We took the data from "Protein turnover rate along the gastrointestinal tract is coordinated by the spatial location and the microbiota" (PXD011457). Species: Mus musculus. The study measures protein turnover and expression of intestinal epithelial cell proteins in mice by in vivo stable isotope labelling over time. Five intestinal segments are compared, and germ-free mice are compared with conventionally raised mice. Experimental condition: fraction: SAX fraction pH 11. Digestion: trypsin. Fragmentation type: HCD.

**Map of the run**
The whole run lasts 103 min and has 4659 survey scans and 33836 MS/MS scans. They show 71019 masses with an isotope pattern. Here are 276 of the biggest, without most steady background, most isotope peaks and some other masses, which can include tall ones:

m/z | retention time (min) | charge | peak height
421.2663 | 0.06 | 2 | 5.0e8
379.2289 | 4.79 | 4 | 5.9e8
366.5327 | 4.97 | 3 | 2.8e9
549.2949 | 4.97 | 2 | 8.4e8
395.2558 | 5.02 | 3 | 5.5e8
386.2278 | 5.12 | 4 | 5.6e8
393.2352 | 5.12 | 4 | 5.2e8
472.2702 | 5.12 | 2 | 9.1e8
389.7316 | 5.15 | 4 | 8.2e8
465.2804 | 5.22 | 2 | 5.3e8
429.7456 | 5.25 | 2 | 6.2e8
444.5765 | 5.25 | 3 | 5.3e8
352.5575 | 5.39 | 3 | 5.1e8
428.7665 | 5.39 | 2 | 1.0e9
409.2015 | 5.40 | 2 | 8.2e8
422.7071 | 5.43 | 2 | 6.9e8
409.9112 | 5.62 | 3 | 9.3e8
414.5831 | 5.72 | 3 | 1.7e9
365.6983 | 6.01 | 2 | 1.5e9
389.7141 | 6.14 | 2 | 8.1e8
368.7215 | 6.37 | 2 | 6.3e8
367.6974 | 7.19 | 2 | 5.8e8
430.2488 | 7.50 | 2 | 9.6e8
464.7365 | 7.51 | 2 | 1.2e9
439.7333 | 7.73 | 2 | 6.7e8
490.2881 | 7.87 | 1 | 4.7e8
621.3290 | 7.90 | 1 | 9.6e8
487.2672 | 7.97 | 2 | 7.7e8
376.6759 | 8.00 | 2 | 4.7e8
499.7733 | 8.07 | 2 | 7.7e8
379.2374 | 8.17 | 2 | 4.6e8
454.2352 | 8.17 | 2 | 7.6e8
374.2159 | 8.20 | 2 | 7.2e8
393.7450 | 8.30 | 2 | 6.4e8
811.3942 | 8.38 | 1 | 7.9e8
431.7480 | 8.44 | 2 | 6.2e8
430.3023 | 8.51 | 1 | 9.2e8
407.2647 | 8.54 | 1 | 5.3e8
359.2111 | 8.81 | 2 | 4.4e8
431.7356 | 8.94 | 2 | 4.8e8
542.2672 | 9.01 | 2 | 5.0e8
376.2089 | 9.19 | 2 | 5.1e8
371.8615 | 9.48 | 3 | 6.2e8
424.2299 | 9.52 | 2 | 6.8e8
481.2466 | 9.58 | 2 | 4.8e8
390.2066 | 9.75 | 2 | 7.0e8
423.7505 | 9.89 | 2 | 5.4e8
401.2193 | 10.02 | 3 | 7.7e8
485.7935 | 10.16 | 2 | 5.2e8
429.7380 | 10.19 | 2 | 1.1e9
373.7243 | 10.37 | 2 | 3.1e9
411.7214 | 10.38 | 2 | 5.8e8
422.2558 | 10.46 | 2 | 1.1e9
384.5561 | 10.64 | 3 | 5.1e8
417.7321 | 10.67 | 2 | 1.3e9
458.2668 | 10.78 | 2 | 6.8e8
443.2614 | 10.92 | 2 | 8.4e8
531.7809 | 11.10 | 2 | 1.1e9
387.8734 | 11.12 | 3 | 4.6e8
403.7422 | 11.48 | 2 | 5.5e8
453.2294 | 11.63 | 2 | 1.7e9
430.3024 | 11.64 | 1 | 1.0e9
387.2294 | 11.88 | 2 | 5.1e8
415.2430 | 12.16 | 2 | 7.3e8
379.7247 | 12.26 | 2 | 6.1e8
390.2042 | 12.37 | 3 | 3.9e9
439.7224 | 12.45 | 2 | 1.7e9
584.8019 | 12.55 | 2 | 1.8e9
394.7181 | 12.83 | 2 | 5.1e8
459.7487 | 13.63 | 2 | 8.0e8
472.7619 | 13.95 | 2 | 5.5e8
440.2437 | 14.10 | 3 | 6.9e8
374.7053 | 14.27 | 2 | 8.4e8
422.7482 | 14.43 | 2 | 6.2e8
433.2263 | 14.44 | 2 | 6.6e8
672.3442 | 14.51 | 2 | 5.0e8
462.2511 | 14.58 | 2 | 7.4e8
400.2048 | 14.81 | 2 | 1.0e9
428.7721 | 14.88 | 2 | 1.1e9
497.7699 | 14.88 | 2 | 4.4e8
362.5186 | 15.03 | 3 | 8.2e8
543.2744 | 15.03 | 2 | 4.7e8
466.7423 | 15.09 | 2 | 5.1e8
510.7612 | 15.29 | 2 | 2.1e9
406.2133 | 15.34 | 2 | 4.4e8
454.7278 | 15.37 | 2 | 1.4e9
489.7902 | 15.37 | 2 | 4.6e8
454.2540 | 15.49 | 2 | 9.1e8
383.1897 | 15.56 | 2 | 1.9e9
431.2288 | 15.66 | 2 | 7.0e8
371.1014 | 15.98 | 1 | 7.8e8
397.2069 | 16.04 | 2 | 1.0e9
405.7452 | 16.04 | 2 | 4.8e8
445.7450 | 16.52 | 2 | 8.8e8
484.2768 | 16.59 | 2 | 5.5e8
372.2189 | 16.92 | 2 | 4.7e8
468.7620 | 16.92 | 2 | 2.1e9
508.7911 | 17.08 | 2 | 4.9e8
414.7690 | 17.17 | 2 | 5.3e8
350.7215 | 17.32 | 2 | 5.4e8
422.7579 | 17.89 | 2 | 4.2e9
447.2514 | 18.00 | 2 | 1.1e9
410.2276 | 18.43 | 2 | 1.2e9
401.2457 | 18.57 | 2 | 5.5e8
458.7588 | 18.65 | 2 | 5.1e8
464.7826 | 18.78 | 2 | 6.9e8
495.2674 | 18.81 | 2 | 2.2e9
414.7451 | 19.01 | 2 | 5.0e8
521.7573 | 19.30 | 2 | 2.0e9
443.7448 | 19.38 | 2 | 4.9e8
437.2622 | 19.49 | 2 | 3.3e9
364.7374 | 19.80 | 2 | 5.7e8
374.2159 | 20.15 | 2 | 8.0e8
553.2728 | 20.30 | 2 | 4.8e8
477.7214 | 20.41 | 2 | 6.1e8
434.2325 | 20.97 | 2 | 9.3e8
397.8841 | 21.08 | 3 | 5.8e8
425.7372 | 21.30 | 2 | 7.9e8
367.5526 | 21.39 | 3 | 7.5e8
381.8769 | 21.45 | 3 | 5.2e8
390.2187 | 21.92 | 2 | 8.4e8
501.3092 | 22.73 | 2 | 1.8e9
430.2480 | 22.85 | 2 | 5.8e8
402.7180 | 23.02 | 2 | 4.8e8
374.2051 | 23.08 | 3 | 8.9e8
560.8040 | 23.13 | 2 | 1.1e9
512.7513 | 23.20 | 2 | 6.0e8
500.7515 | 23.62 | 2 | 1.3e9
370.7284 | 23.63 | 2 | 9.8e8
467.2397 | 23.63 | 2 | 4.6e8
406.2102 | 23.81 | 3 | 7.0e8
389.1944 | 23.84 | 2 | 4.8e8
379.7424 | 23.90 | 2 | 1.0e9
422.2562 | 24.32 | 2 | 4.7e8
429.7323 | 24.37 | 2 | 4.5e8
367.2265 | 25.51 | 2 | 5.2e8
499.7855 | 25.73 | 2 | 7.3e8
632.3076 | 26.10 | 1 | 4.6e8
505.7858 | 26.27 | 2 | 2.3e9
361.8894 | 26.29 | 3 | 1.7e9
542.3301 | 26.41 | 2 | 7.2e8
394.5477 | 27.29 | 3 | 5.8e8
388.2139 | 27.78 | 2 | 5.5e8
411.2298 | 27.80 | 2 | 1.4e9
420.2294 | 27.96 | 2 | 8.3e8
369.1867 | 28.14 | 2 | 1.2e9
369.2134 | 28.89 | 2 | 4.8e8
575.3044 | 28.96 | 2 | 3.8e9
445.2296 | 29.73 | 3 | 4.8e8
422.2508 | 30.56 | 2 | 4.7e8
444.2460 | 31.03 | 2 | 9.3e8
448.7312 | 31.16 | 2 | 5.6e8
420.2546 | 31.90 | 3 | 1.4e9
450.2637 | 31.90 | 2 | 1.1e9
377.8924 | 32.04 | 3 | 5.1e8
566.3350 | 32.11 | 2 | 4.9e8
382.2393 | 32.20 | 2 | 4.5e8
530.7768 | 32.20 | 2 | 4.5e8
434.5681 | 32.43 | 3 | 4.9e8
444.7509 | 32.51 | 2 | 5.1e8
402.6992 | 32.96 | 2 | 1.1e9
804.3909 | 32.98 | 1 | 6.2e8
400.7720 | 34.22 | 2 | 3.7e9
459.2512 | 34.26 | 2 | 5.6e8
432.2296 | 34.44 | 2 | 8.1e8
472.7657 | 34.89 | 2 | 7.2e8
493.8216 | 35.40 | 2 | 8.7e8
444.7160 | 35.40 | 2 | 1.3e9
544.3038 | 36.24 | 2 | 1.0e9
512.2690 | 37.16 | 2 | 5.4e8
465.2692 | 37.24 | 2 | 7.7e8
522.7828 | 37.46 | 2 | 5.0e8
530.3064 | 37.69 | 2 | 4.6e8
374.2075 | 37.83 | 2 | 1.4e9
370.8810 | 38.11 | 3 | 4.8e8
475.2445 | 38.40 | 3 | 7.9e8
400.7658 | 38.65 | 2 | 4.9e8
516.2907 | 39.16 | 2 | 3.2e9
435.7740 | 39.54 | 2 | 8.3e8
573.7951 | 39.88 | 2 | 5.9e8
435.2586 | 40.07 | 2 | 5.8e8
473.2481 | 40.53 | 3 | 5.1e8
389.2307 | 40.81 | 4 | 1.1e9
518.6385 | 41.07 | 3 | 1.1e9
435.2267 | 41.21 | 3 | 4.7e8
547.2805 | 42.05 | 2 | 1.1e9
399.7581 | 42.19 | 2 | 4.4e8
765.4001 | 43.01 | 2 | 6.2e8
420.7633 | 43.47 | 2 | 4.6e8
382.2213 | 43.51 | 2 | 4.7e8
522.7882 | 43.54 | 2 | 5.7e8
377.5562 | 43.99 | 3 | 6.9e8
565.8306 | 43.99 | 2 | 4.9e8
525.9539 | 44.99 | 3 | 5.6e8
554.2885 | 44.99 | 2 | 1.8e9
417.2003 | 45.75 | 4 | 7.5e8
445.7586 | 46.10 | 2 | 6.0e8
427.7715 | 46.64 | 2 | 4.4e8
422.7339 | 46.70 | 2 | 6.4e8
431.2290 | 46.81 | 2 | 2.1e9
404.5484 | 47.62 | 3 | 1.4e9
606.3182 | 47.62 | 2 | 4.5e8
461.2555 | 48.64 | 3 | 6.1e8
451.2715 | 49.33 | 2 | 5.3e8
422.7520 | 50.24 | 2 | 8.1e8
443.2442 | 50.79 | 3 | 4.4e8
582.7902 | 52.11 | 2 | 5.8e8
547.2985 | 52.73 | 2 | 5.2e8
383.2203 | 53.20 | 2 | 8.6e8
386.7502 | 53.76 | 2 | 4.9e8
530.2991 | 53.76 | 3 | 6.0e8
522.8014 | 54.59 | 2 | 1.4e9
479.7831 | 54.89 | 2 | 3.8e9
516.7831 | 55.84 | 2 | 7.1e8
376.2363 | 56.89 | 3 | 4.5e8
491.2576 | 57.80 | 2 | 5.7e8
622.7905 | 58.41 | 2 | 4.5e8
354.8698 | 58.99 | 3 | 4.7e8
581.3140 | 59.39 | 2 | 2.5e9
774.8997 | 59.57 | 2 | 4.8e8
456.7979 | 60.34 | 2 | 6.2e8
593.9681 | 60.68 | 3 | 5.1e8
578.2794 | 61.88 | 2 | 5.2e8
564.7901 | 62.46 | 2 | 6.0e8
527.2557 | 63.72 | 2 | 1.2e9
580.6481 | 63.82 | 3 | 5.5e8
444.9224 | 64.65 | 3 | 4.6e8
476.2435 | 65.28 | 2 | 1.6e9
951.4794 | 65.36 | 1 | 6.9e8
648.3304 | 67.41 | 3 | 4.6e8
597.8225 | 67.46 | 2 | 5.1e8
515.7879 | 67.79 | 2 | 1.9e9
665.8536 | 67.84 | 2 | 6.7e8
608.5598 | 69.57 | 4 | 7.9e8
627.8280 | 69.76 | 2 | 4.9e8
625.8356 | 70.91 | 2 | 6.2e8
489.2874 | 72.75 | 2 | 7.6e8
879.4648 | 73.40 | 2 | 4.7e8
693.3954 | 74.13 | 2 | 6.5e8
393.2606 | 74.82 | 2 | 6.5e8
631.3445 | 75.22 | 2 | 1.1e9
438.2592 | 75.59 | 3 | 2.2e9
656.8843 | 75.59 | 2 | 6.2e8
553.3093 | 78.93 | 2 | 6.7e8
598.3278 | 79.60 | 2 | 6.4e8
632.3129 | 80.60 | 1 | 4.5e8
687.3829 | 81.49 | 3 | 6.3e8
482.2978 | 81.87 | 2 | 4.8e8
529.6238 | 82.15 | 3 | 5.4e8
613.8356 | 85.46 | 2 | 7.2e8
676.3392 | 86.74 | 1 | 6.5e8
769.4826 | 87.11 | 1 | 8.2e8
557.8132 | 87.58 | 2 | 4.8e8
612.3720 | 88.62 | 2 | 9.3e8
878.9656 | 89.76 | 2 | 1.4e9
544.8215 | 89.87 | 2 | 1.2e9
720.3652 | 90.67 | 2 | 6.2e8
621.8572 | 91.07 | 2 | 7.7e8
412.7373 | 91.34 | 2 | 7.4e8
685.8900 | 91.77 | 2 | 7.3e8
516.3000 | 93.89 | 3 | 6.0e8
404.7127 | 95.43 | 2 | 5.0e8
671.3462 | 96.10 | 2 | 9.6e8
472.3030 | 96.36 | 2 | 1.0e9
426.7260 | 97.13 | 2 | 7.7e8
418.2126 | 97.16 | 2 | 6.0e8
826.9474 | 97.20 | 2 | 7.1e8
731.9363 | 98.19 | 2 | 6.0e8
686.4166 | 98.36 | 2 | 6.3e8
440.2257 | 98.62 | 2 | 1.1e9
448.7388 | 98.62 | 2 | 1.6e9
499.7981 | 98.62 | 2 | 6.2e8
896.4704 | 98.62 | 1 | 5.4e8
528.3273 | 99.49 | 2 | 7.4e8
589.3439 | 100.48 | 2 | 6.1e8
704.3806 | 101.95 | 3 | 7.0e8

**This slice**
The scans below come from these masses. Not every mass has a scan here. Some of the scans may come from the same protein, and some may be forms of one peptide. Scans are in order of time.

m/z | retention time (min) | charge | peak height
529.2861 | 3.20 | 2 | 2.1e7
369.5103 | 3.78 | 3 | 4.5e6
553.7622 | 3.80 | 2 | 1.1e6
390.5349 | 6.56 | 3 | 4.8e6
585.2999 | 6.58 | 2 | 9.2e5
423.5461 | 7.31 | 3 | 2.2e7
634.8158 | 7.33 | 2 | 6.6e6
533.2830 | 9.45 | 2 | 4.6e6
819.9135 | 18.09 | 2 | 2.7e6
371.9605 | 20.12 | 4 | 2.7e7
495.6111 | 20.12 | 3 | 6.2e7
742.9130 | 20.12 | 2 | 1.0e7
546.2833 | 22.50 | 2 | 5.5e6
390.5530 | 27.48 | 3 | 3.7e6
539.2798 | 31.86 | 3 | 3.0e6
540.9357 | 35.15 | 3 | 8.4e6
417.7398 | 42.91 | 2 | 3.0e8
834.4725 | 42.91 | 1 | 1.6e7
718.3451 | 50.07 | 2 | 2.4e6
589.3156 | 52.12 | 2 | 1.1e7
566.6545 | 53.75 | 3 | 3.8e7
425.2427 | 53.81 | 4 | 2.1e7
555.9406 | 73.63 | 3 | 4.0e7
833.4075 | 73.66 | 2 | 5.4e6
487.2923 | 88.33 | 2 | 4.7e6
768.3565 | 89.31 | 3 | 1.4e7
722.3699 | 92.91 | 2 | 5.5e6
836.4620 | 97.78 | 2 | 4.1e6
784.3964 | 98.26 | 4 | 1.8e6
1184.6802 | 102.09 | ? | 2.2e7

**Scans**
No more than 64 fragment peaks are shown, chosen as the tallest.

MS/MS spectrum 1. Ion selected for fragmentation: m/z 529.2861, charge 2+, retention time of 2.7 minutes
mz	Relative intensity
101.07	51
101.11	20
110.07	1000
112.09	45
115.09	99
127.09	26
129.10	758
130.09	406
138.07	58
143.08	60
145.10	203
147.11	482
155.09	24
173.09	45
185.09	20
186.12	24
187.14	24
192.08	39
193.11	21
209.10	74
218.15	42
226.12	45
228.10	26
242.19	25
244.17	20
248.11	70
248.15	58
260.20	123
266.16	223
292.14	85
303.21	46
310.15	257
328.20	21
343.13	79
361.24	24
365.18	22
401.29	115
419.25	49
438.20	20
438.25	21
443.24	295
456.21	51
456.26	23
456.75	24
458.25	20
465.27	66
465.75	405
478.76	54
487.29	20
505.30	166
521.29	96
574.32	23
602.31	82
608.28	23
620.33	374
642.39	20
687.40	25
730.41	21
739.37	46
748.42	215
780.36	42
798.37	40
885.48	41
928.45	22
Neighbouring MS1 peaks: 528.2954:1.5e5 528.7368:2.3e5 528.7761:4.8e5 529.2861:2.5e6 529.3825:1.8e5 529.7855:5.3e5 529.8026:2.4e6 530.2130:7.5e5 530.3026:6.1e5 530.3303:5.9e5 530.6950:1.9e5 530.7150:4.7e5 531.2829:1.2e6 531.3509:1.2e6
Suggested sequence: TAHKN(deam)GSTLK
How sure: 0.99
Marked peaks:
101.11  imm(K)
110.07  imm(H)
129.10  y(1)-H2O
130.09  y(1)-NH3
145.10  a(2)
147.11  y(1)
173.09  b(2)
209.10  int. AH
242.19  y(2)-H2O
260.20  y(2)
266.16  int. HK
292.14  b(3)-H2O
310.15  b(3)
361.24  y(3)
438.25  b(4)
443.24  y(8)^2+
478.76  y(9)^2+
487.29  y(5)-H2O
505.30  y(5)
602.31  y(6)-H2O
620.33  y(6)
730.41  y(7)-H2O
748.42  y(7)
780.36  b(8)-H2O
798.37  b(8)
885.48  y(8)

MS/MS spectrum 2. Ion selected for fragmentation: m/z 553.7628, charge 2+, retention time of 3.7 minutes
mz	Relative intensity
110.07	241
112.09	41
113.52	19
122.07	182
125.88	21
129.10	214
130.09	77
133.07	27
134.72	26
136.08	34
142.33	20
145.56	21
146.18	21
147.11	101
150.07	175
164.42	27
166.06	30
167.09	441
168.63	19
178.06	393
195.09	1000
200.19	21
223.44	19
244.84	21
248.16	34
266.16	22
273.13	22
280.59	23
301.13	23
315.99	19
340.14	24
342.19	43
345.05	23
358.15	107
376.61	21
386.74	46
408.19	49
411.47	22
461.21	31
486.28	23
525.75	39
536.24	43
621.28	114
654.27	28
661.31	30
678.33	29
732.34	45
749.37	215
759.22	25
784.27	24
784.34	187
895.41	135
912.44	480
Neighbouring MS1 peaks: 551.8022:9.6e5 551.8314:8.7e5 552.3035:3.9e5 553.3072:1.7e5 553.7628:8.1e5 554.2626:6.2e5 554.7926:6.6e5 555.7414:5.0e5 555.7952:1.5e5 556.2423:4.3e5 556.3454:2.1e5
Suggested sequence: GHYANRC(cam)TK
How sure: 0.99
Marked peaks:
110.07  imm(H)
112.09  imm(R-NH3)
129.10  y(1)-H2O
130.09  y(1)-NH3
136.08  imm(Y)
147.11  y(1)
167.09  a(2)
195.09  b(2)
248.16  y(2)
273.13  int. HY-CO
301.13  int. HY
340.14  b(3)-H2O
342.19  int. ANR
358.15  b(3)
408.19  y(3)
661.31  y(5)-NH3
678.33  y(5)
732.34  y(6)-NH3
749.37  y(6)
895.41  y(7)-NH3
912.44  y(7)

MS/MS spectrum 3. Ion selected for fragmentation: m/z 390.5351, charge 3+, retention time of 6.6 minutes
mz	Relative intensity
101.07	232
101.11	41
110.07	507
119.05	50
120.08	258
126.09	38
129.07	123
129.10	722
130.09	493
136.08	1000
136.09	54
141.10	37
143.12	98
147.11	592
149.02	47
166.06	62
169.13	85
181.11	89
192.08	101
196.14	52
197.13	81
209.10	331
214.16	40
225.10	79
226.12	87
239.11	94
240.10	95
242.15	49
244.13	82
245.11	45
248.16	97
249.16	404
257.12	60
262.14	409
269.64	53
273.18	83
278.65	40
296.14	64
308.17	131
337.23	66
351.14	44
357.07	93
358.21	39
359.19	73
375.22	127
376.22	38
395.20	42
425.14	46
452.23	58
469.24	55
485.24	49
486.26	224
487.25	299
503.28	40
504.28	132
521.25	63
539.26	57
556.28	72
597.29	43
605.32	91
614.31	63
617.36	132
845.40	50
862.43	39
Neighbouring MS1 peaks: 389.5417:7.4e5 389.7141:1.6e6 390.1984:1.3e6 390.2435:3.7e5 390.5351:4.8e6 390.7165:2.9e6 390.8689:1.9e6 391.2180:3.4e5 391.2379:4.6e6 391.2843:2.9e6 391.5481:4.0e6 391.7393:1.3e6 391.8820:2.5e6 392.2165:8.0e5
Suggested sequence: VAHSGSQQIDK
How sure: 0.99
Marked peaks:
101.07  imm(Q)
101.11  imm(K)
110.07  imm(H)
129.10  y(1)-H2O
130.09  y(1)-NH3
143.12  a(2)
147.11  y(1)
244.13  y(2)-H2O
245.11  y(2)-NH3
262.14  y(2)
296.14  int. AHS
308.17  b(3)
375.22  y(3)
395.20  b(4)
452.23  b(5)
503.28  y(4)
521.25  b(6)-H2O
539.26  b(6)
614.31  y(5)-NH3
845.40  y(8)-NH3
862.43  y(8)

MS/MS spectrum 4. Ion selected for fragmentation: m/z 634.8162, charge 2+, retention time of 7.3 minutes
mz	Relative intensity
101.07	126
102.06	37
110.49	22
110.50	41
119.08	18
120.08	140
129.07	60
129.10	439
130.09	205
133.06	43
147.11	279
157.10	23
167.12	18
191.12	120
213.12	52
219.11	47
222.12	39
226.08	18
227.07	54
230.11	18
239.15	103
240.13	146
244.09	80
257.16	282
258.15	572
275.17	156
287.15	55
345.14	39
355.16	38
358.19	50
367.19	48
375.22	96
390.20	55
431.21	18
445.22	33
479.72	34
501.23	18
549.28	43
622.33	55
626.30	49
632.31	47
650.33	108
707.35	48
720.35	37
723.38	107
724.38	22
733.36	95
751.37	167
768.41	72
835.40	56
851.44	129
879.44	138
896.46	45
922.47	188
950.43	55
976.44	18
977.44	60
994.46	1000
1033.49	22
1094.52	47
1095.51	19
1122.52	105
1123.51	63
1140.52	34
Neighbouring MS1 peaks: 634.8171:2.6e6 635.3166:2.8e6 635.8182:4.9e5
Suggested sequence: AFRSSTTQDQK
How sure: 0.99
Marked peaks:
101.07  imm(Q)
120.08  imm(F)
129.10  y(1)-H2O
130.09  y(1)-NH3
147.11  y(1)
191.12  a(2)
219.11  b(2)
230.11  int. TQ
244.09  int. QD
257.16  y(2)-H2O
258.15  y(2)-NH3
275.17  y(2)
345.14  int. TQD
358.19  b(3)-NH3
367.19  b(7)-H2O^2+
375.22  b(3)
390.20  y(3)
431.21  b(8)-H2O^2+
445.22  b(4)-NH3
501.23  y(4)-NH3
549.28  b(5)
622.33  a(6)
626.30  p-NH3^2+
632.31  b(6)-H2O
650.33  b(6)
720.35  y(6)
723.38  a(7)
733.36  b(7)-H2O
751.37  b(7)
851.44  a(8)
879.44  b(8)
976.44  b(9)-H2O
977.44  b(9)-NH3
994.46  b(9)
1033.49  y(9)-NH3
1094.52  a(10)
1122.52  b(10)

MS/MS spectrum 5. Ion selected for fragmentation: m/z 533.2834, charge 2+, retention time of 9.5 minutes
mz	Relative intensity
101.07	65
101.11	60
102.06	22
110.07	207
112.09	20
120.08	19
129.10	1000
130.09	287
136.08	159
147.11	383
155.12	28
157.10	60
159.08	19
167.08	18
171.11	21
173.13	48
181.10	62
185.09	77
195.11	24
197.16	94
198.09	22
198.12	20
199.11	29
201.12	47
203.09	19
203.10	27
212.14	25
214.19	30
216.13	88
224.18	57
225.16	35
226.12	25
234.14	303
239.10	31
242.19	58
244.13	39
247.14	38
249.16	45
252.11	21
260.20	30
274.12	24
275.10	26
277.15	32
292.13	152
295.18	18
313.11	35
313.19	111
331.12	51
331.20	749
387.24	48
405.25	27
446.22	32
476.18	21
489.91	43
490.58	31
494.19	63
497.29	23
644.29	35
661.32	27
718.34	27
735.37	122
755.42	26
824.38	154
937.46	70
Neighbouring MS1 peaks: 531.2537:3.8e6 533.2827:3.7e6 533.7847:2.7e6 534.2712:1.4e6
Suggested sequence: KLYQSDPSK
How sure: 0.99
Marked peaks:
101.07  imm(Q)
101.11  a(1)
129.10  y(1)-H2O
130.09  y(1)-NH3
136.08  imm(Y)
147.11  y(1)
157.10  int. PS-CO
167.08  int. PS-H2O
185.09  int. PS
214.19  a(2)
216.13  y(2)-H2O
224.18  b(2)-H2O
225.16  b(2)-NH3
234.14  y(2)
242.19  b(2)
249.16  int. LY-CO
277.15  int. LY
292.13  int. YQ
313.11  int. QSD-H2O
313.19  y(3)-H2O
331.12  int. QSD
331.20  y(3)
387.24  b(3)-H2O
405.25  b(3)
446.22  y(4)
494.19  int. YQSD
644.29  y(6)-NH3
661.32  y(6)
718.34  b(6)-NH3
735.37  b(6)
824.38  y(7)
937.46  y(8)

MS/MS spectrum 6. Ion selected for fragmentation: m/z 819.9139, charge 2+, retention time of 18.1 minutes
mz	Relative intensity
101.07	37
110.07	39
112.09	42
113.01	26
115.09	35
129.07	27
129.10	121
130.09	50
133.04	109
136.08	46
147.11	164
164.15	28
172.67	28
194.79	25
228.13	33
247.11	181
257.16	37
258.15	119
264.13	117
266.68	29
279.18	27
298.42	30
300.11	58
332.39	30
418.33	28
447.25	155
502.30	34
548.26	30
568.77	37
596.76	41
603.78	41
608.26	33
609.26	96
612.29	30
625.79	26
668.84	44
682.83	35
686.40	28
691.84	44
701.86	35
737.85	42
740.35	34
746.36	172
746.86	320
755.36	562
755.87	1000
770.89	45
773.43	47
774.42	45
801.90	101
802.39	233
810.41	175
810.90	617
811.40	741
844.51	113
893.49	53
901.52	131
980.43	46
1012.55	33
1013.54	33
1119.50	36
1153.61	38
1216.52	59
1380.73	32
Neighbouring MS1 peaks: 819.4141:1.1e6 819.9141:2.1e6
Suggested sequence: QYC(cam)RESGVRNLQK at M+1
How sure: 0.99
Marked peaks:
101.07  a(1)
112.09  imm(R-NH3)
129.10  y(1)-H2O
130.09  y(1)-NH3
133.04  imm(C(cam))
136.08  imm(Y)
147.11  y(1)
257.16  y(2)-H2O
258.15  y(2)-NH3
264.13  a(2)
502.30  y(4)
568.77  b(9)^2+
608.26  b(4)
609.26  b(4) iso1
625.79  b(10)^2+
737.85  b(12)-NH3^2+
746.36  b(12)^2+
746.86  b(12)^2+ iso1
810.41  p-H2O^2+
810.90  p-NH3^2+
811.40  p-NH3^2+ iso1
901.52  y(8)
980.43  b(8)
1012.55  y(9)-H2O
1013.54  y(9)-NH3
1119.50  b(9)-NH3

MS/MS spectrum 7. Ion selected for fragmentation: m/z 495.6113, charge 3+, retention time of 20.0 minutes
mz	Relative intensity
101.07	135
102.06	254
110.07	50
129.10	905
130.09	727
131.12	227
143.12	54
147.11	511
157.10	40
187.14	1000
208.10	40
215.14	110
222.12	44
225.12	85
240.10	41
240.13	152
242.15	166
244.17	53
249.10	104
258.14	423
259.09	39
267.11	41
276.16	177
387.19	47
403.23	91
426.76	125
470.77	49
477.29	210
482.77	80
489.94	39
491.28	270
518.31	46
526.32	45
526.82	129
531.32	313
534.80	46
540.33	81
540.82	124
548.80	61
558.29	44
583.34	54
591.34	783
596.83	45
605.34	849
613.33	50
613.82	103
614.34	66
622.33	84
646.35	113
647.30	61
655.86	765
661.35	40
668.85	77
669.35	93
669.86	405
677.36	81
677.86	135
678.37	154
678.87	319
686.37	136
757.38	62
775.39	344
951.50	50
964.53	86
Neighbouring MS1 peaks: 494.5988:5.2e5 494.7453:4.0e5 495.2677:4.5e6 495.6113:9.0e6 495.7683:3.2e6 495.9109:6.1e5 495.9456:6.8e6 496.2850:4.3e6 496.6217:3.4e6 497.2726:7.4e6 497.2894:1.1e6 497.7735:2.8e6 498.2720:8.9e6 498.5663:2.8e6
Suggested sequence: LQQRLGREVEEK
How sure: 0.99
Marked peaks:
101.07  imm(Q)
102.06  imm(E)
129.10  y(1)-H2O
130.09  y(1)-NH3
147.11  y(1)
225.12  b(2)-NH3
242.15  b(2)
258.14  y(2)-H2O
276.16  y(2)
387.19  y(3)-H2O
426.76  b(7)^2+
482.77  b(8)-NH3^2+
489.94  p-NH3^3+
491.28  b(8)^2+
540.82  b(9)^2+
596.83  b(10)-NH3^2+
605.34  b(10)^2+
613.82  y(10)-NH3^2+
661.35  b(11)-NH3^2+
669.86  b(11)^2+
677.36  y(11)-H2O^2+
677.86  y(11)-NH3^2+
686.37  y(11)^2+
964.53  b(8)-NH3

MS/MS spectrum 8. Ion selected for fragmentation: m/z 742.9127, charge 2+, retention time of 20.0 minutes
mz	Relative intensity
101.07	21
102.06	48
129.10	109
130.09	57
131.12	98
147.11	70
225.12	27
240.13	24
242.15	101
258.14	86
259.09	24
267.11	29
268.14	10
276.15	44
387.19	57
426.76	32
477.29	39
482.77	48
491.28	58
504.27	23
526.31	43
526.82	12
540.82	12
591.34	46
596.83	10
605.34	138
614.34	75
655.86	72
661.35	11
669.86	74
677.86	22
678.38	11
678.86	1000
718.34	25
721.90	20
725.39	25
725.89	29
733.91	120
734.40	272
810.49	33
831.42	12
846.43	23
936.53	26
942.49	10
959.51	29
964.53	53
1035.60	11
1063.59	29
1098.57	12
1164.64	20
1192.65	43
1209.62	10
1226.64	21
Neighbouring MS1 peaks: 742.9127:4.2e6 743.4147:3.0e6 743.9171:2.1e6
The same neutral mass as scan 7, in a different charge state and at about the same time. Recurring here: scan 7's b(2), b(7)^2+, b(8)^2+, b(9)^2+, b(10)^2+, b(11)^2+, y(1) and y(2).
Suggested sequence: LQQRLGREVEEK
How sure: 0.99
Marked peaks:
101.07  imm(Q)
102.06  imm(E)
129.10  y(1)-H2O
130.09  y(1)-NH3
147.11  y(1)
225.12  b(2)-NH3
242.15  b(2)
258.14  y(2)-H2O
259.09  int. EE
276.15  y(2)
387.19  y(3)-H2O
426.76  b(7)^2+
482.77  b(8)-NH3^2+
491.28  b(8)^2+
504.27  y(4)
526.31  b(4)
540.82  b(9)^2+
596.83  b(10)-NH3^2+
605.34  b(10)^2+
661.35  b(11)-NH3^2+
669.86  b(11)^2+
677.86  y(11)-NH3^2+
733.91  p-H2O^2+
734.40  p-NH3^2+
846.43  y(7)
942.49  y(8)-NH3
959.51  y(8)
964.53  b(8)-NH3
1063.59  b(9)-NH3
1192.65  b(10)-NH3
1226.64  y(10)-NH3

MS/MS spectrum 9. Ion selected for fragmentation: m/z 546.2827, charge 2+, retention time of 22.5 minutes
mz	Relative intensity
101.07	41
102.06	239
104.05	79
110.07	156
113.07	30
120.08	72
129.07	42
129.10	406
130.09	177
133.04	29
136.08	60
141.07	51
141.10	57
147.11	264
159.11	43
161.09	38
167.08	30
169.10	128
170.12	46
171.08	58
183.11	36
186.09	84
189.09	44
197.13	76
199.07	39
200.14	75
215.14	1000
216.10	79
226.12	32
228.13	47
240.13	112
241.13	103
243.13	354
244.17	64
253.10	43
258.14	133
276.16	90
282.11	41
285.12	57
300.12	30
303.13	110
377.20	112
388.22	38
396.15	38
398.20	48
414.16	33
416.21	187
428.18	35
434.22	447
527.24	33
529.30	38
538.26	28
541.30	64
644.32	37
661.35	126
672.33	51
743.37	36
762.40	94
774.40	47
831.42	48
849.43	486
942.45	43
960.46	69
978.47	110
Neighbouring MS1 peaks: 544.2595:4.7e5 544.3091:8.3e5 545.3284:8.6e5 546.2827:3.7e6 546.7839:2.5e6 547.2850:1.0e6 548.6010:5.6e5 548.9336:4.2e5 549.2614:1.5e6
Suggested sequence: LESTNIGTEK
How sure: 0.99
Marked peaks:
102.06  imm(E)
129.10  y(1)-H2O
130.09  y(1)-NH3
147.11  y(1)
161.09  int. ST-CO
171.08  int. ST-H2O
189.09  int. ST
200.14  int. NI-CO
215.14  a(2)
216.10  int. TN
228.13  int. NI
243.13  b(2)
258.14  y(2)-H2O
276.16  y(2)
285.12  int. STN-H2O
303.13  int. STN
377.20  y(3)
416.21  y(4)-H2O
434.22  y(4)
527.24  b(5)-H2O
529.30  y(5)-H2O
644.32  y(6)-NH3
661.35  y(6)
762.40  y(7)
831.42  y(8)-H2O
849.43  y(8)
960.46  y(9)-H2O
978.47  y(9)

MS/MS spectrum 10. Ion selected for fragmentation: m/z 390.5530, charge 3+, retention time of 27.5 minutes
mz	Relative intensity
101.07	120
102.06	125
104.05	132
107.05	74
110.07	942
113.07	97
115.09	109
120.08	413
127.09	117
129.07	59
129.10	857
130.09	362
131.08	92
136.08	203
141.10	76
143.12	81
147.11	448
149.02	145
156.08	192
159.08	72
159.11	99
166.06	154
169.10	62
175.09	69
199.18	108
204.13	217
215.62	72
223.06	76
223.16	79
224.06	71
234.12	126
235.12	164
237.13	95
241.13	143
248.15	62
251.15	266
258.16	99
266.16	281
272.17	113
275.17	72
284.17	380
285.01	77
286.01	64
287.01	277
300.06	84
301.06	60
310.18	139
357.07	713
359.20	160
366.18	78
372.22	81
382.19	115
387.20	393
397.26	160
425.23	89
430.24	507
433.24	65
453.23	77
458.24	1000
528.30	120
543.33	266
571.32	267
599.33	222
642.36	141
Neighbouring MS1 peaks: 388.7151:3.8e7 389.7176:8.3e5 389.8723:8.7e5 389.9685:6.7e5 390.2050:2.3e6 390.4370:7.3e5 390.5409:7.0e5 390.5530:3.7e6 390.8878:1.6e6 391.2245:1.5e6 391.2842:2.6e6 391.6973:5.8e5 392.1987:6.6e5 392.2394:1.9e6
Suggested sequence: TREAIAMLHK
How sure: 0.99
Marked peaks:
102.06  imm(E)
104.05  imm(M)
110.07  imm(H)
129.10  y(1)-H2O
130.09  y(1)-NH3
147.11  y(1)
241.13  b(2)-NH3
258.16  b(2)
266.16  y(2)-H2O
284.17  y(2)
359.20  a(3)
382.19  int. MLH
387.20  b(3)
397.26  y(3)
430.24  a(4)
453.23  int. AMLH
458.24  b(4)
528.30  y(4)
543.33  a(5)
571.32  b(5)
599.33  y(5)
642.36  b(6)

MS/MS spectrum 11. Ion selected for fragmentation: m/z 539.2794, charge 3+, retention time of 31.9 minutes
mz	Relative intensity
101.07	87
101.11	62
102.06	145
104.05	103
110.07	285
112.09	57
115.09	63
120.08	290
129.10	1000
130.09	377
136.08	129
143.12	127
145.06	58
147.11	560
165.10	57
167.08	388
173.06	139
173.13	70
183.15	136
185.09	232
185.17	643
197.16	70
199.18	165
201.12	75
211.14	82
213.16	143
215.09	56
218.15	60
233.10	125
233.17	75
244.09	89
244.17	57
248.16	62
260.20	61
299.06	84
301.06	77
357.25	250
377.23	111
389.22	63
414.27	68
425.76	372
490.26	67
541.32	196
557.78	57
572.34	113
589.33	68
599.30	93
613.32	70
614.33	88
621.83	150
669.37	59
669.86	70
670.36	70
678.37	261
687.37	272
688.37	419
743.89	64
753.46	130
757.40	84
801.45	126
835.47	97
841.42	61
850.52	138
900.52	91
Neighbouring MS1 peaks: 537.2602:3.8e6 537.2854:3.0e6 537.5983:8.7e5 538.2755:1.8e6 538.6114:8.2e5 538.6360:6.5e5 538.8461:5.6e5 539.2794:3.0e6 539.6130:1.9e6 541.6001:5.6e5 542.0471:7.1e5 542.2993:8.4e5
Suggested sequence: EMLSRLESEHRTK
How sure: 0.99
Marked peaks:
101.11  imm(K)
102.06  a(1)
104.05  imm(M)
110.07  imm(H)
112.09  imm(R-NH3)
129.10  y(1)-H2O
130.09  y(1)-NH3
147.11  y(1)
233.10  a(2)
248.16  y(2)
541.32  y(4)
599.30  b(5)-H2O
613.32  y(10)-NH3^2+
621.83  y(10)^2+
669.37  y(11)-H2O^2+
669.86  y(11)-NH3^2+
670.36  y(5)
678.37  y(11)^2+
743.89  y(12)^2+
757.40  y(6)
841.42  b(7)-H2O

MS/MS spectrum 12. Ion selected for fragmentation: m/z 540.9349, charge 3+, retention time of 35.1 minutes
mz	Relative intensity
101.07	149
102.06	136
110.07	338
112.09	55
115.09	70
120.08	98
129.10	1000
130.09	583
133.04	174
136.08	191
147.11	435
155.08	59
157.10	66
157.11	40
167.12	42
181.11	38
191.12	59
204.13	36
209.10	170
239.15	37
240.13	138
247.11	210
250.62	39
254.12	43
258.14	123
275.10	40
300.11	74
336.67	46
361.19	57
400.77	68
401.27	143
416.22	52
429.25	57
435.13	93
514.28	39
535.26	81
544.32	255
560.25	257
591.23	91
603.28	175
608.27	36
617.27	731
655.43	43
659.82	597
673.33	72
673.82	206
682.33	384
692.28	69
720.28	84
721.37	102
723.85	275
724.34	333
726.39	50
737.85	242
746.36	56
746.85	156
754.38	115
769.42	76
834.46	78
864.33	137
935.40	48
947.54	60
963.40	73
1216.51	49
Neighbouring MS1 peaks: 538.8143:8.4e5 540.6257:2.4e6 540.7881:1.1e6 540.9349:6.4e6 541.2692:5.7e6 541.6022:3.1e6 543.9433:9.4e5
Suggested sequence: (pyro)-QYC(cam)RESGVRNLQK
How sure: 0.99
Marked peaks:
101.07  imm(Q)
102.06  imm(E)
112.09  imm(R-NH3)
129.10  y(1)-H2O
130.09  y(1)-NH3
133.04  imm(C(cam))
136.08  imm(Y)
147.11  y(1)
247.11  a(2)
258.14  y(2)-NH3
275.10  b(2)
435.13  b(3)
535.26  p-NH3^3+
560.25  b(9)^2+
591.23  b(4)
608.27  b(10)-H2O^2+
617.27  b(10)^2+
673.82  b(11)^2+
692.28  a(5)
720.28  b(5)
737.85  b(12)^2+
864.33  b(7)
935.40  a(8)
963.40  b(8)
1216.51  b(10)-NH3

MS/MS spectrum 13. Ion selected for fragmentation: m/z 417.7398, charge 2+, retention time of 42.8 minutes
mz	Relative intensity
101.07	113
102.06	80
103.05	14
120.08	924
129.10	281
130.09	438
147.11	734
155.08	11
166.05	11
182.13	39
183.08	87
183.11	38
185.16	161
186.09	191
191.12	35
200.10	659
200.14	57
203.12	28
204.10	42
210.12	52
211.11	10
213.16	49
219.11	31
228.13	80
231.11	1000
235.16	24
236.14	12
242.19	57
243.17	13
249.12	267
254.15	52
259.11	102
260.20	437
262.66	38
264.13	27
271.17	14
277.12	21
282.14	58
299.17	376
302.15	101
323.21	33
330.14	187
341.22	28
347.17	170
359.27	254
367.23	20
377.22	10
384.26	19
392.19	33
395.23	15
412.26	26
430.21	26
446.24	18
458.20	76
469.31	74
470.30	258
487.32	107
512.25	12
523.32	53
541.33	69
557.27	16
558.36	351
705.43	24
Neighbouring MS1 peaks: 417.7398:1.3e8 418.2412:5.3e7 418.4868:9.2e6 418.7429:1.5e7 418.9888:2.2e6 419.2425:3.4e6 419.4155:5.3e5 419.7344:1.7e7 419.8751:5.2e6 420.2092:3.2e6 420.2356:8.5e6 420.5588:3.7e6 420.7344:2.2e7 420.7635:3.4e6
Suggested sequence: EFAQVIK
How sure: 0.99
Marked peaks:
101.07  imm(Q)
102.06  a(1)
120.08  imm(F)
129.10  y(1)-H2O
130.09  y(1)-NH3
147.11  y(1)
185.16  int. VI-CO
191.12  int. FA-CO
200.10  int. AQ
200.14  int. QV-CO
213.16  int. VI
219.11  int. FA
228.13  int. QV
242.19  y(2)-H2O
243.17  y(2)-NH3
249.12  a(2)
259.11  b(2)-H2O
260.20  y(2)
271.17  y(5)-NH3^2+
277.12  b(2)
299.17  int. AQV
330.14  b(3)-H2O
341.22  int. QVI
347.17  int. FAQ
359.27  y(3)
412.26  int. AQVI
446.24  int. FAQV
458.20  b(4)-H2O
469.31  y(4)-H2O
470.30  y(4)-NH3
487.32  y(4)
541.33  y(5)-NH3
557.27  b(5)-H2O
558.36  y(5)
705.43  y(6)

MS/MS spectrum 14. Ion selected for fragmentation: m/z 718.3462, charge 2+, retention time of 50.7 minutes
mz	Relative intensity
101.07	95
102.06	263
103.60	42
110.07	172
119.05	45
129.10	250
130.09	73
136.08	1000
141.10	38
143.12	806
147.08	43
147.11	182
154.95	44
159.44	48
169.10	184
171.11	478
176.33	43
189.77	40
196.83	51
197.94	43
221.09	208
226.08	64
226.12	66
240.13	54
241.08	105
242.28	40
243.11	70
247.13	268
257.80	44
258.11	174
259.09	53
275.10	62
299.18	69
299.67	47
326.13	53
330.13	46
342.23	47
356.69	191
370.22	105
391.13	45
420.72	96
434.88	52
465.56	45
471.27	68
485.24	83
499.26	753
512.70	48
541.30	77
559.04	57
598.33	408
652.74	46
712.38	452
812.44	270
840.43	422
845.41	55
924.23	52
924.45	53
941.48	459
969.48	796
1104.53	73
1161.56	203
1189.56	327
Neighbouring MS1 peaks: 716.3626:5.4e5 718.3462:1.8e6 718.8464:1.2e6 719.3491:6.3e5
Suggested sequence: RAAAEVNQEYGLD
How sure: 0.99
Marked peaks:
101.07  imm(Q)
102.06  imm(E)
136.08  imm(Y)
143.12  int. GL-CO
171.11  int. GL
221.09  int. YG
243.11  int. NQ
247.13  y(2)
258.11  int. QE
299.18  b(3)
299.67  b(6)^2+
342.23  a(4)
356.69  b(7)^2+
370.22  b(4)
420.72  b(8)^2+
471.27  a(5)
485.24  b(9)^2+
499.26  b(5)
598.33  b(6)
712.38  b(7)
812.44  a(8)
840.43  b(8)
941.48  a(9)
969.48  b(9)
1161.56  a(11)
1189.56  b(11)

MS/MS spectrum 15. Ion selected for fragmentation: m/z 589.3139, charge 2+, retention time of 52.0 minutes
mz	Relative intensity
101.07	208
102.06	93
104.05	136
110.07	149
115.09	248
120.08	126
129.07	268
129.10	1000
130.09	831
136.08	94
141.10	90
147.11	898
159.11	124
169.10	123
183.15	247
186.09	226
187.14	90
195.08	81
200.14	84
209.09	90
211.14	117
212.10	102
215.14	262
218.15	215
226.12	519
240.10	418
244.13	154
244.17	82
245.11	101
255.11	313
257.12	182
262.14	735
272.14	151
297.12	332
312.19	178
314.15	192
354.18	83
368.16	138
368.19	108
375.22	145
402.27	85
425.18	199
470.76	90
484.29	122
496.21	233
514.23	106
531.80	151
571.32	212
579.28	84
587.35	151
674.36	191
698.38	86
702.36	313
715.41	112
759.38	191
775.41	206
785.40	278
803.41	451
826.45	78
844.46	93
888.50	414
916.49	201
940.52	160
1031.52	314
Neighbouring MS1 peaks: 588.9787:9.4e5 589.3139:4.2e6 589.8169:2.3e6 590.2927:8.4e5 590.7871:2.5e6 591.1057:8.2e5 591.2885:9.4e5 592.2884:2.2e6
Suggested sequence: DRIVSMTLDK
How sure: 0.99
Marked peaks:
104.05  imm(M)
129.10  y(1)-H2O
130.09  y(1)-NH3
147.11  y(1)
187.14  int. TL-CO
215.14  int. TL
244.13  y(2)-H2O
245.11  y(2)-NH3
255.11  b(2)-NH3
262.14  y(2)
272.14  b(2)
368.19  b(3)-NH3
375.22  y(3)
484.29  b(4)
531.80  y(9)^2+
571.32  b(5)
674.36  a(6)
702.36  b(6)
775.41  a(7)
785.40  b(7)-H2O
803.41  b(7)
888.50  a(8)
916.49  b(8)
1031.52  b(9)

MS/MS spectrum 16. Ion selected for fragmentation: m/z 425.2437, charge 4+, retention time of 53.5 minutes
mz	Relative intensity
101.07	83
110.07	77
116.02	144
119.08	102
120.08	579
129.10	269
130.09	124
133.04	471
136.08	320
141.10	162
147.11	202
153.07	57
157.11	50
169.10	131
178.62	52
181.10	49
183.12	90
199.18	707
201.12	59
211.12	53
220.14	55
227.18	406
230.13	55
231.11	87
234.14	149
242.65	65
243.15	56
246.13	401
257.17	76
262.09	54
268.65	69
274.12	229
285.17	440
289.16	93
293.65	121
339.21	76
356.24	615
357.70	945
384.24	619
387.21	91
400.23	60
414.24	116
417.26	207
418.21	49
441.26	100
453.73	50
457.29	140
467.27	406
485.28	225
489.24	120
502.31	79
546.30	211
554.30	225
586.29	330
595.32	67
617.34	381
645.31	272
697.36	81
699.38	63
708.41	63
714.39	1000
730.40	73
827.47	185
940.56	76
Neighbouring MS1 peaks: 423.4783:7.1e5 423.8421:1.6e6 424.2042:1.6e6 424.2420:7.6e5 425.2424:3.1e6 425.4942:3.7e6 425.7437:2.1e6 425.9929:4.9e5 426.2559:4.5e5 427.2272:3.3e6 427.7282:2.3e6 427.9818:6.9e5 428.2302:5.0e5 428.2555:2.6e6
Suggested sequence: RAGVTC(cam)IILPAENRK
How sure: 0.99
Marked peaks:
129.10  y(1)-H2O
130.09  y(1)-NH3
133.04  imm(C(cam))
141.10  int. PA-CO
147.11  y(1)
169.10  int. PA
199.18  int. II-CO
201.12  int. VT
211.12  b(2)-NH3
227.18  int. II
234.14  b(5)-H2O^2+
243.15  b(5)^2+
246.13  int. C(cam)I-CO
257.17  a(3)
262.09  int. TC(cam)
274.12  int. C(cam)I
285.17  b(3)
356.24  a(4)
357.70  y(6)^2+
384.24  b(4)
387.21  int. C(cam)II
400.23  y(3)-NH3
414.24  y(7)^2+
417.26  y(3)
457.29  a(5)
467.27  b(5)-H2O
485.28  b(5)
546.30  y(4)
617.34  y(5)
645.31  b(6)
697.36  y(6)-NH3
714.39  y(6)
827.47  y(7)
940.56  y(8)

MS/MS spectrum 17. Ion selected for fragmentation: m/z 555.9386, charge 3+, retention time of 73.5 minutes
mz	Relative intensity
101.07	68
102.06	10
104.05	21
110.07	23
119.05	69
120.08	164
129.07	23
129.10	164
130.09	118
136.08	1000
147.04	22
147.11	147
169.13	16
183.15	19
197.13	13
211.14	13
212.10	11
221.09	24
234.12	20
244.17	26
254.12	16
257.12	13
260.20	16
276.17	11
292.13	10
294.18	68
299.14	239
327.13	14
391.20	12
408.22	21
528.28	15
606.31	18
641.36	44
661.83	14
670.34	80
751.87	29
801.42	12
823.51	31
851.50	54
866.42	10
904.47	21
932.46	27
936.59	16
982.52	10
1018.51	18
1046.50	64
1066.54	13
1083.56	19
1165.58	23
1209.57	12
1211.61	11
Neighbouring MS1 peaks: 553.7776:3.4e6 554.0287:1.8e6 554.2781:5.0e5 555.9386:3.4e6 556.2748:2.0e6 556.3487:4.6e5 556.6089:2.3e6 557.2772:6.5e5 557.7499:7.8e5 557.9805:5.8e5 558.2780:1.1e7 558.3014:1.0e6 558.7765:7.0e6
Suggested sequence: YYGAQTVRSTMNFK
How sure: 0.99
Marked peaks:
101.07  imm(Q)
104.05  imm(M)
120.08  imm(F)
129.07  int. GA
129.10  y(1)-H2O
130.09  y(1)-NH3
136.08  imm(Y)
147.11  y(1)
221.09  int. YG
257.12  int. GAQ
276.17  y(2)-H2O
292.13  int. YGA
294.18  y(2)
299.14  a(2)
327.13  b(2)
391.20  y(3)-NH3
408.22  y(3)
606.31  y(10)^2+
661.83  y(12)-NH3^2+
670.34  y(12)^2+
751.87  y(13)^2+
866.42  y(7)-NH3
982.52  y(8)
1066.54  y(9)-NH3
1083.56  y(9)
1211.61  y(10)

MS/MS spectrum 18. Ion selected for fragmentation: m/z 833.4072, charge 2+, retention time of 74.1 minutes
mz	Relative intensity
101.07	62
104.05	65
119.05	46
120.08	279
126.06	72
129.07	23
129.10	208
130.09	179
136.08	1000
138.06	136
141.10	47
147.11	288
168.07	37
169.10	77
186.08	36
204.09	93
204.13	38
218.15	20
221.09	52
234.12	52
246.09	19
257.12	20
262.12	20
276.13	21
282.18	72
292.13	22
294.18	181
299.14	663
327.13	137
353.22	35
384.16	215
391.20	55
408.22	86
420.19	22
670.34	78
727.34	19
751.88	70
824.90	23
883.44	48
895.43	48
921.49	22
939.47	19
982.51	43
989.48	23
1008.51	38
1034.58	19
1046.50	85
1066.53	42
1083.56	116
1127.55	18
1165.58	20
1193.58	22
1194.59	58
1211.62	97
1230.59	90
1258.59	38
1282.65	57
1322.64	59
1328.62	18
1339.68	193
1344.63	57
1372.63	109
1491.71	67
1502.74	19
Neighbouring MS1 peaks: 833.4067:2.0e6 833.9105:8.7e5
Same neutral mass as scan 17, in a different charge state. Recurring here: that scan's y(1), y(2), y(3), y(8), y(9), y(10), y(12)^2+ and y(13)^2+.
Suggested sequence: YYGAQTVRSTMNFK
How sure: 0.99
Marked peaks:
101.07  imm(Q)
104.05  imm(M)
120.08  imm(F)
129.07  int. GA
129.10  y(1)-H2O
130.09  y(1)-NH3
136.08  imm(Y)
147.11  y(1)
221.09  int. YG
234.12  int. NF-CO
246.09  int. MN
257.12  int. GAQ
262.12  int. NF
292.13  int. YGA
294.18  y(2)
299.14  a(2)
327.13  b(2)
384.16  b(3)
391.20  y(3)-NH3
408.22  y(3)
420.19  int. YGAQ
670.34  y(12)^2+
727.34  y(6)
751.88  y(13)^2+
824.90  p-NH3^2+
883.44  y(7)
939.47  b(8)
982.51  y(8)
1066.53  y(9)-NH3
1083.56  y(9)
1127.55  b(10)
1194.59  y(10)-NH3
1211.62  y(10)
1230.59  a(11)
1258.59  b(11)
1282.65  y(11)
1322.64  y(12)-NH3
1339.68  y(12)
1344.63  a(12)
1372.63  b(12)
1502.74  y(13)

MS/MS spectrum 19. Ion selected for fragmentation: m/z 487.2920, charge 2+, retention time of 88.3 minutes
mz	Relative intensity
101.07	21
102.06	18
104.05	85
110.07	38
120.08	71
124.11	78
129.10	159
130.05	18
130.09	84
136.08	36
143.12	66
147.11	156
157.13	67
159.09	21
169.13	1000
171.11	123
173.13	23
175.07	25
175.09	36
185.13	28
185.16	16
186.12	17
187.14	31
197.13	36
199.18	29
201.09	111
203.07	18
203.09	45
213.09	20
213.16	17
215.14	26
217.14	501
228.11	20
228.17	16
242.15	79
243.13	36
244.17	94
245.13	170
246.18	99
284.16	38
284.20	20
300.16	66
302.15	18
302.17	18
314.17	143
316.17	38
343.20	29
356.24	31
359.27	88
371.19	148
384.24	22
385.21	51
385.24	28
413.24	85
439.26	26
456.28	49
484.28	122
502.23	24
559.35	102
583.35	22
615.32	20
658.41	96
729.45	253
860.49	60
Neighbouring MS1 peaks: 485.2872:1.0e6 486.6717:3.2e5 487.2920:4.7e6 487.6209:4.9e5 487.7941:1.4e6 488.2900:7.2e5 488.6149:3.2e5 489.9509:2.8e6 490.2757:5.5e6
Suggested sequence: LMAVAELVK
How sure: 0.99
Marked peaks:
102.06  imm(E)
104.05  imm(M)
129.10  y(1)-H2O
130.09  y(1)-NH3
147.11  y(1)
217.14  a(2)
228.17  y(2)-H2O
242.15  int. AVA
245.13  b(2)
246.18  y(2)
300.16  int. VAE
302.15  int. MAV
314.17  int. AEL
316.17  b(3)
359.27  y(3)
371.19  int. AVAE
413.24  int. VAEL
559.35  y(5)
615.32  b(6)
658.41  y(6)
729.45  y(7)
860.49  y(8)

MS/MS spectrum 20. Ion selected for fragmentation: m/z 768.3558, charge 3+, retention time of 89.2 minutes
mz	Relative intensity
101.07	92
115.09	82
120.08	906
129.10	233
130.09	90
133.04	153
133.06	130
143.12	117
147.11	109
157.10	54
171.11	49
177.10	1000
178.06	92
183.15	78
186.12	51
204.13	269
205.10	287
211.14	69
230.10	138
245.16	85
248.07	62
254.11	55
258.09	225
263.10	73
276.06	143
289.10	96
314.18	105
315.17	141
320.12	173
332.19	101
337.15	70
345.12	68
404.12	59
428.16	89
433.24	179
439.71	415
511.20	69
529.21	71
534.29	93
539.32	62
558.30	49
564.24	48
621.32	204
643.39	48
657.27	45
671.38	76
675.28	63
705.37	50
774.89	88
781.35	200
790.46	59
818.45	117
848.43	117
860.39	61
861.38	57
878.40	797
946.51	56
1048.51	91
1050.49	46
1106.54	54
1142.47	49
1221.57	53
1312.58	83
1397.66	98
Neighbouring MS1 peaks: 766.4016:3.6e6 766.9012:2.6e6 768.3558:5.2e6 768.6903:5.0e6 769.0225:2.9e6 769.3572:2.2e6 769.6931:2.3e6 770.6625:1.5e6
Suggested sequence: GFDC(cam)QFSSRGIGLPC(cam)STTQGK
How sure: 0.99
Marked peaks:
101.07  imm(Q)
120.08  imm(F)
129.10  y(1)-H2O
130.09  y(1)-NH3
133.04  imm(C(cam))
143.12  int. GI-CO
147.11  y(1)
171.11  int. GI
177.10  a(2)
183.15  int. LP-CO
186.12  y(2)-H2O
204.13  y(2)
205.10  b(2)
211.14  int. LP
230.10  int. PC(cam)-CO
248.07  int. C(cam)S
258.09  int. PC(cam)
263.10  int. FD
276.06  int. DC(cam)
289.10  int. C(cam)Q
314.18  y(3)-H2O
315.17  y(3)-NH3
320.12  b(3)
332.19  y(3)
345.12  int. PC(cam)S
404.12  int. DC(cam)Q
433.24  y(4)
439.71  y(8)^2+
534.29  y(5)
621.32  y(6)
675.28  int. PC(cam)STTQ
774.89  y(15)^2+
781.35  y(7)
848.43  y(16)^2+
860.39  y(8)-H2O
861.38  y(8)-NH3
878.40  y(8)
1048.51  y(10)
1142.47  b(10)
1312.58  b(12)

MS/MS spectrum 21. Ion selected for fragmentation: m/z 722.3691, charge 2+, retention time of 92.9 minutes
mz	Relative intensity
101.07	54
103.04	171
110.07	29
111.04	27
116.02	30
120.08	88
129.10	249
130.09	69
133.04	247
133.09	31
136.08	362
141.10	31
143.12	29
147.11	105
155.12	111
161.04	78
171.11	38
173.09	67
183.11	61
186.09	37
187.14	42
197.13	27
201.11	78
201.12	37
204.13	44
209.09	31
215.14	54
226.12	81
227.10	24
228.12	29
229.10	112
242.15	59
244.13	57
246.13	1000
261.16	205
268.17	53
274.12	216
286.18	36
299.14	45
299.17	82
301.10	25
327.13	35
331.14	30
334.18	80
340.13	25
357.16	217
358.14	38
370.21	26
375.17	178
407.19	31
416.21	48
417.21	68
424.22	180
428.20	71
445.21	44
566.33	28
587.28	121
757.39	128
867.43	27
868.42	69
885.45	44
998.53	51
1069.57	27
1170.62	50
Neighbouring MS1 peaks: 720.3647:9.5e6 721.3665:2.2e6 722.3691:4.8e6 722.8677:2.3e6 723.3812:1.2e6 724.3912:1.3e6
Suggested sequence: C(cam)LTALQGLYYNK
How sure: 0.99
Marked peaks:
101.07  imm(Q)
129.10  y(1)-H2O
130.09  y(1)-NH3
133.04  a(1)
136.08  imm(Y)
143.12  int. GL-CO
147.11  y(1)
171.11  int. GL
173.09  int. TA
186.09  int. QG
187.14  int. LT-CO
197.13  int. LT-H2O
215.14  int. LT
242.15  int. LQ
244.13  y(2)-NH3
246.13  a(2)
261.16  y(2)
268.17  int. LTA-H2O
274.12  b(2)
286.18  int. LTA
299.14  int. YY-CO
299.17  int. LQG
327.13  int. YY
334.18  int. GLY
357.16  b(3)-H2O
370.21  int. ALQG
375.17  b(3)
407.19  y(3)-NH3
424.22  y(3)
428.20  b(4)-H2O
587.28  y(4)
757.39  y(6)
868.42  y(7)-NH3
885.45  y(7)
998.53  y(8)
1069.57  y(9)
1170.62  y(10)

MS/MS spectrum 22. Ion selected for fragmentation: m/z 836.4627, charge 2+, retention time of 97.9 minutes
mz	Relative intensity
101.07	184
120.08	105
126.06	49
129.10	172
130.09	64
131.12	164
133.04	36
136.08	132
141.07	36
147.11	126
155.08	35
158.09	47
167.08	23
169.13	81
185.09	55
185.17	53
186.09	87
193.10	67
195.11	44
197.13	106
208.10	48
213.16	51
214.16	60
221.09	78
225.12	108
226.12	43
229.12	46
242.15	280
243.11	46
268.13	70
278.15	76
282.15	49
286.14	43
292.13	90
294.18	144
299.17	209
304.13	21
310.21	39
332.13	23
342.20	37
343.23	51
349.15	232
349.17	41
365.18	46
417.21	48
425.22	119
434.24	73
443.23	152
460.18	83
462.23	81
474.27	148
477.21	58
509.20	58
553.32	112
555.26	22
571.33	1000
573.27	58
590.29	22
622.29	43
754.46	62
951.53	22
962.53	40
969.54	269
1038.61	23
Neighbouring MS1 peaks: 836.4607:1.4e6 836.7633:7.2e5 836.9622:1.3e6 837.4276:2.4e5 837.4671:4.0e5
Suggested sequence: LQGYQLPSTLPPVMK
How sure: 0.99
Marked peaks:
101.07  imm(Q)
129.10  y(1)-H2O
130.09  y(1)-NH3
136.08  imm(Y)
147.11  y(1)
158.09  int. QG-CO
167.08  int. PS-H2O
169.13  int. PV-CO
185.09  int. PS
186.09  int. QG
193.10  int. GY-CO
195.11  int. PP
197.13  int. PV
214.16  a(2)
221.09  int. GY
225.12  b(2)-NH3
242.15  b(2)
268.13  int. PST-H2O
278.15  y(2)
282.15  b(3)-NH3
286.14  int. PST
292.13  int. YQ
294.18  int. PPV
299.17  b(3)
349.15  int. QGY
425.22  int. PPVM
434.24  a(4)
462.23  b(4)
474.27  y(4)
477.21  int. QGYQ
571.33  y(5)
573.27  b(5)-NH3
590.29  b(5)
951.53  y(9)-H2O
969.54  y(9)

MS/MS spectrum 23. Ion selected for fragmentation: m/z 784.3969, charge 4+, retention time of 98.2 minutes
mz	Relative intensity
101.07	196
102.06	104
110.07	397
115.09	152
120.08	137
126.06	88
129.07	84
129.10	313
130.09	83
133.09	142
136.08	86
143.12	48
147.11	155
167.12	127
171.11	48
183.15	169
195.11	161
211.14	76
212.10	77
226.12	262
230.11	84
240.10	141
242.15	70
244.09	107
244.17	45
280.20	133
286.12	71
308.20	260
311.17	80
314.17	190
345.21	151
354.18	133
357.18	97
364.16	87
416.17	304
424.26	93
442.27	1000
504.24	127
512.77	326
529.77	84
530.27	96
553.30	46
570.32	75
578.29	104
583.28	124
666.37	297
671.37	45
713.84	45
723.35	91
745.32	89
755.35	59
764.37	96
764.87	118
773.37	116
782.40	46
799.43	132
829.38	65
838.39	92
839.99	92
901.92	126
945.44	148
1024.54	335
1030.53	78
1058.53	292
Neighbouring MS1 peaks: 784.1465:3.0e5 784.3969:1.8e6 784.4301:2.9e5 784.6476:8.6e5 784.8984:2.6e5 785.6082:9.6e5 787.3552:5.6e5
Suggested sequence: FMHPRFELPMGTTEQPPLPQQTQPPTK at M+1
How sure: 0.99
Marked peaks:
101.07  imm(Q)
102.06  imm(E)
110.07  imm(H)
120.08  imm(F)
129.10  y(1)-H2O
130.09  y(1)-NH3
147.11  y(1)
167.12  int. PP-CO
183.15  int. LP-CO
195.11  int. PP
211.14  int. LP
212.10  int. QT-H2O
226.12  int. QP
230.11  int. QT
286.12  int. PMG
308.20  int. PPL
345.21  y(3)
354.18  int. PQQ
416.17  b(3)
424.26  y(4)-H2O
442.27  y(4)
512.77  y(9)^2+
529.77  b(8)^2+
530.27  int. PRFE
553.30  y(5)-NH3
570.32  y(5)
578.29  b(9)^2+
583.28  int. PQQTQ
666.37  y(12)^2+
671.37  y(6)
713.84  b(12)-H2O^2+
764.37  b(13)-H2O^2+
764.87  b(13)-H2O^2+ iso1
773.37  b(13)^2+
782.40  y(7)-NH3
799.43  y(7)
829.38  b(14)-NH3^2+
901.92  b(15)^2+
945.44  b(7)
1024.54  y(9)
1030.53  a(8)
1058.53  b(8)

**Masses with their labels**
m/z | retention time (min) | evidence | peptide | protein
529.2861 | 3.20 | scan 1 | TAHKN(deam)GSTLK | Fh
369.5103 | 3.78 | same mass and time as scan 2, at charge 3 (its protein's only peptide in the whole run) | GHYANRC(cam)TK | Cpsf4 (rests on one peptide)
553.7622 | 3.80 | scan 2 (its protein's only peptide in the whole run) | GHYANRC(cam)TK | Cpsf4 (rests on one peptide)
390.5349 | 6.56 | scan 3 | VAHSGSQQIDK | Scyl2
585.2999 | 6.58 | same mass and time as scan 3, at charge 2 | VAHSGSQQIDK | Scyl2
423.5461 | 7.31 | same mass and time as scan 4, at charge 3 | AFRSSTTQDQK | Wasf2
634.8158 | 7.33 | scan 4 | AFRSSTTQDQK | Wasf2
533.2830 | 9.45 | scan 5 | KLYQSDPSK | Man2a1
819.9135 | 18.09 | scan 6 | QYC(cam)RESGVRNLQK at M+1 | Lonp1
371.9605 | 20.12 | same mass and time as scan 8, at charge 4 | LQQRLGREVEEK | Lonp1
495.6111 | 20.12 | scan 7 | LQQRLGREVEEK | Lonp1
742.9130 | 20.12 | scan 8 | LQQRLGREVEEK | Lonp1
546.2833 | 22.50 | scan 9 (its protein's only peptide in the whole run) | LESTNIGTEK | Slc35f5 (rests on one peptide)
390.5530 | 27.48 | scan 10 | TREAIAMLHK | Stag2
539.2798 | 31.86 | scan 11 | EMLSRLESEHRTK | Scyl2
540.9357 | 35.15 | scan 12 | (pyro)-QYC(cam)RESGVRNLQK | Lonp1
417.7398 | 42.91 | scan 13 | EFAQVIK | Fh
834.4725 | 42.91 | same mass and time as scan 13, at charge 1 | EFAQVIK | Fh
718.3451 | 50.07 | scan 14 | RAAAEVNQEYGLD | Fh
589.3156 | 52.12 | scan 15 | DRIVSMTLDK | Stag2 (or a close relative)
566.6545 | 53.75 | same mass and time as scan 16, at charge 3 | RAGVTC(cam)IILPAENRK | Lonp1
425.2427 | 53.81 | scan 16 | RAGVTC(cam)IILPAENRK | Lonp1
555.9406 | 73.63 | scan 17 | YYGAQTVRSTMNFK | Fh
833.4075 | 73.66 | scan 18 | YYGAQTVRSTMNFK | Fh
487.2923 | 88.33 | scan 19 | LMAVAELVK | Cwf19l1
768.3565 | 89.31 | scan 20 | GFDC(cam)QFSSRGIGLPC(cam)STTQGK | Man2a1
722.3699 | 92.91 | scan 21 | C(cam)LTALQGLYYNK | Stag2
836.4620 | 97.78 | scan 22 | LQGYQLPSTLPPVMK | Itsn1
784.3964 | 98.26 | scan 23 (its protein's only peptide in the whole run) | FMHPRFELPMGTTEQPPLPQQTQPPTK at M+1 | Cpsf4 (rests on one peptide)
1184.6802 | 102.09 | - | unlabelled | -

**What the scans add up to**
- Scans 1, 13, 14, 17 and 18: 4 peptides of Fumarate hydratase, mitochondrial (Fh, P97807). These scans cover residues 64-77, 98-110, 221-227 and 471-480 of its 507 residues.
- Scans 2 and 23: 2 peptides of Cleavage and polyadenylation specificity factor subunit 4 (Cpsf4, Q8BQZ5). These scans cover residues 132-158 and 194-202 of its 211 residues.
- Scans 3 and 11: 2 peptides of SCY1-like protein 2 (Scyl2, Q8CFE4). These scans cover residues 597-609 and 637-647 of its 930 residues.
- Scans 5 and 20: 2 peptides of Alpha-mannosidase 2 (Man2a1, P27046). These scans cover residues 611-619 and 1078-1098 of its 1150 residues.
- Scans 6, 7, 8, 12 and 16: 3 peptides of Lon protease homolog, mitochondrial (Lonp1, Q8CGK3). These scans cover residues 364-375, 691-703 and 893-907 of its 949 residues.
- Scans 10, 15 and 21: 3 peptides of Cohesin subunit SA-2 (Stag2, O35638). These scans cover residues 347-358, 373-382 and 966-975 of its 1231 residues. 1 of the peptides could also come from a close relative.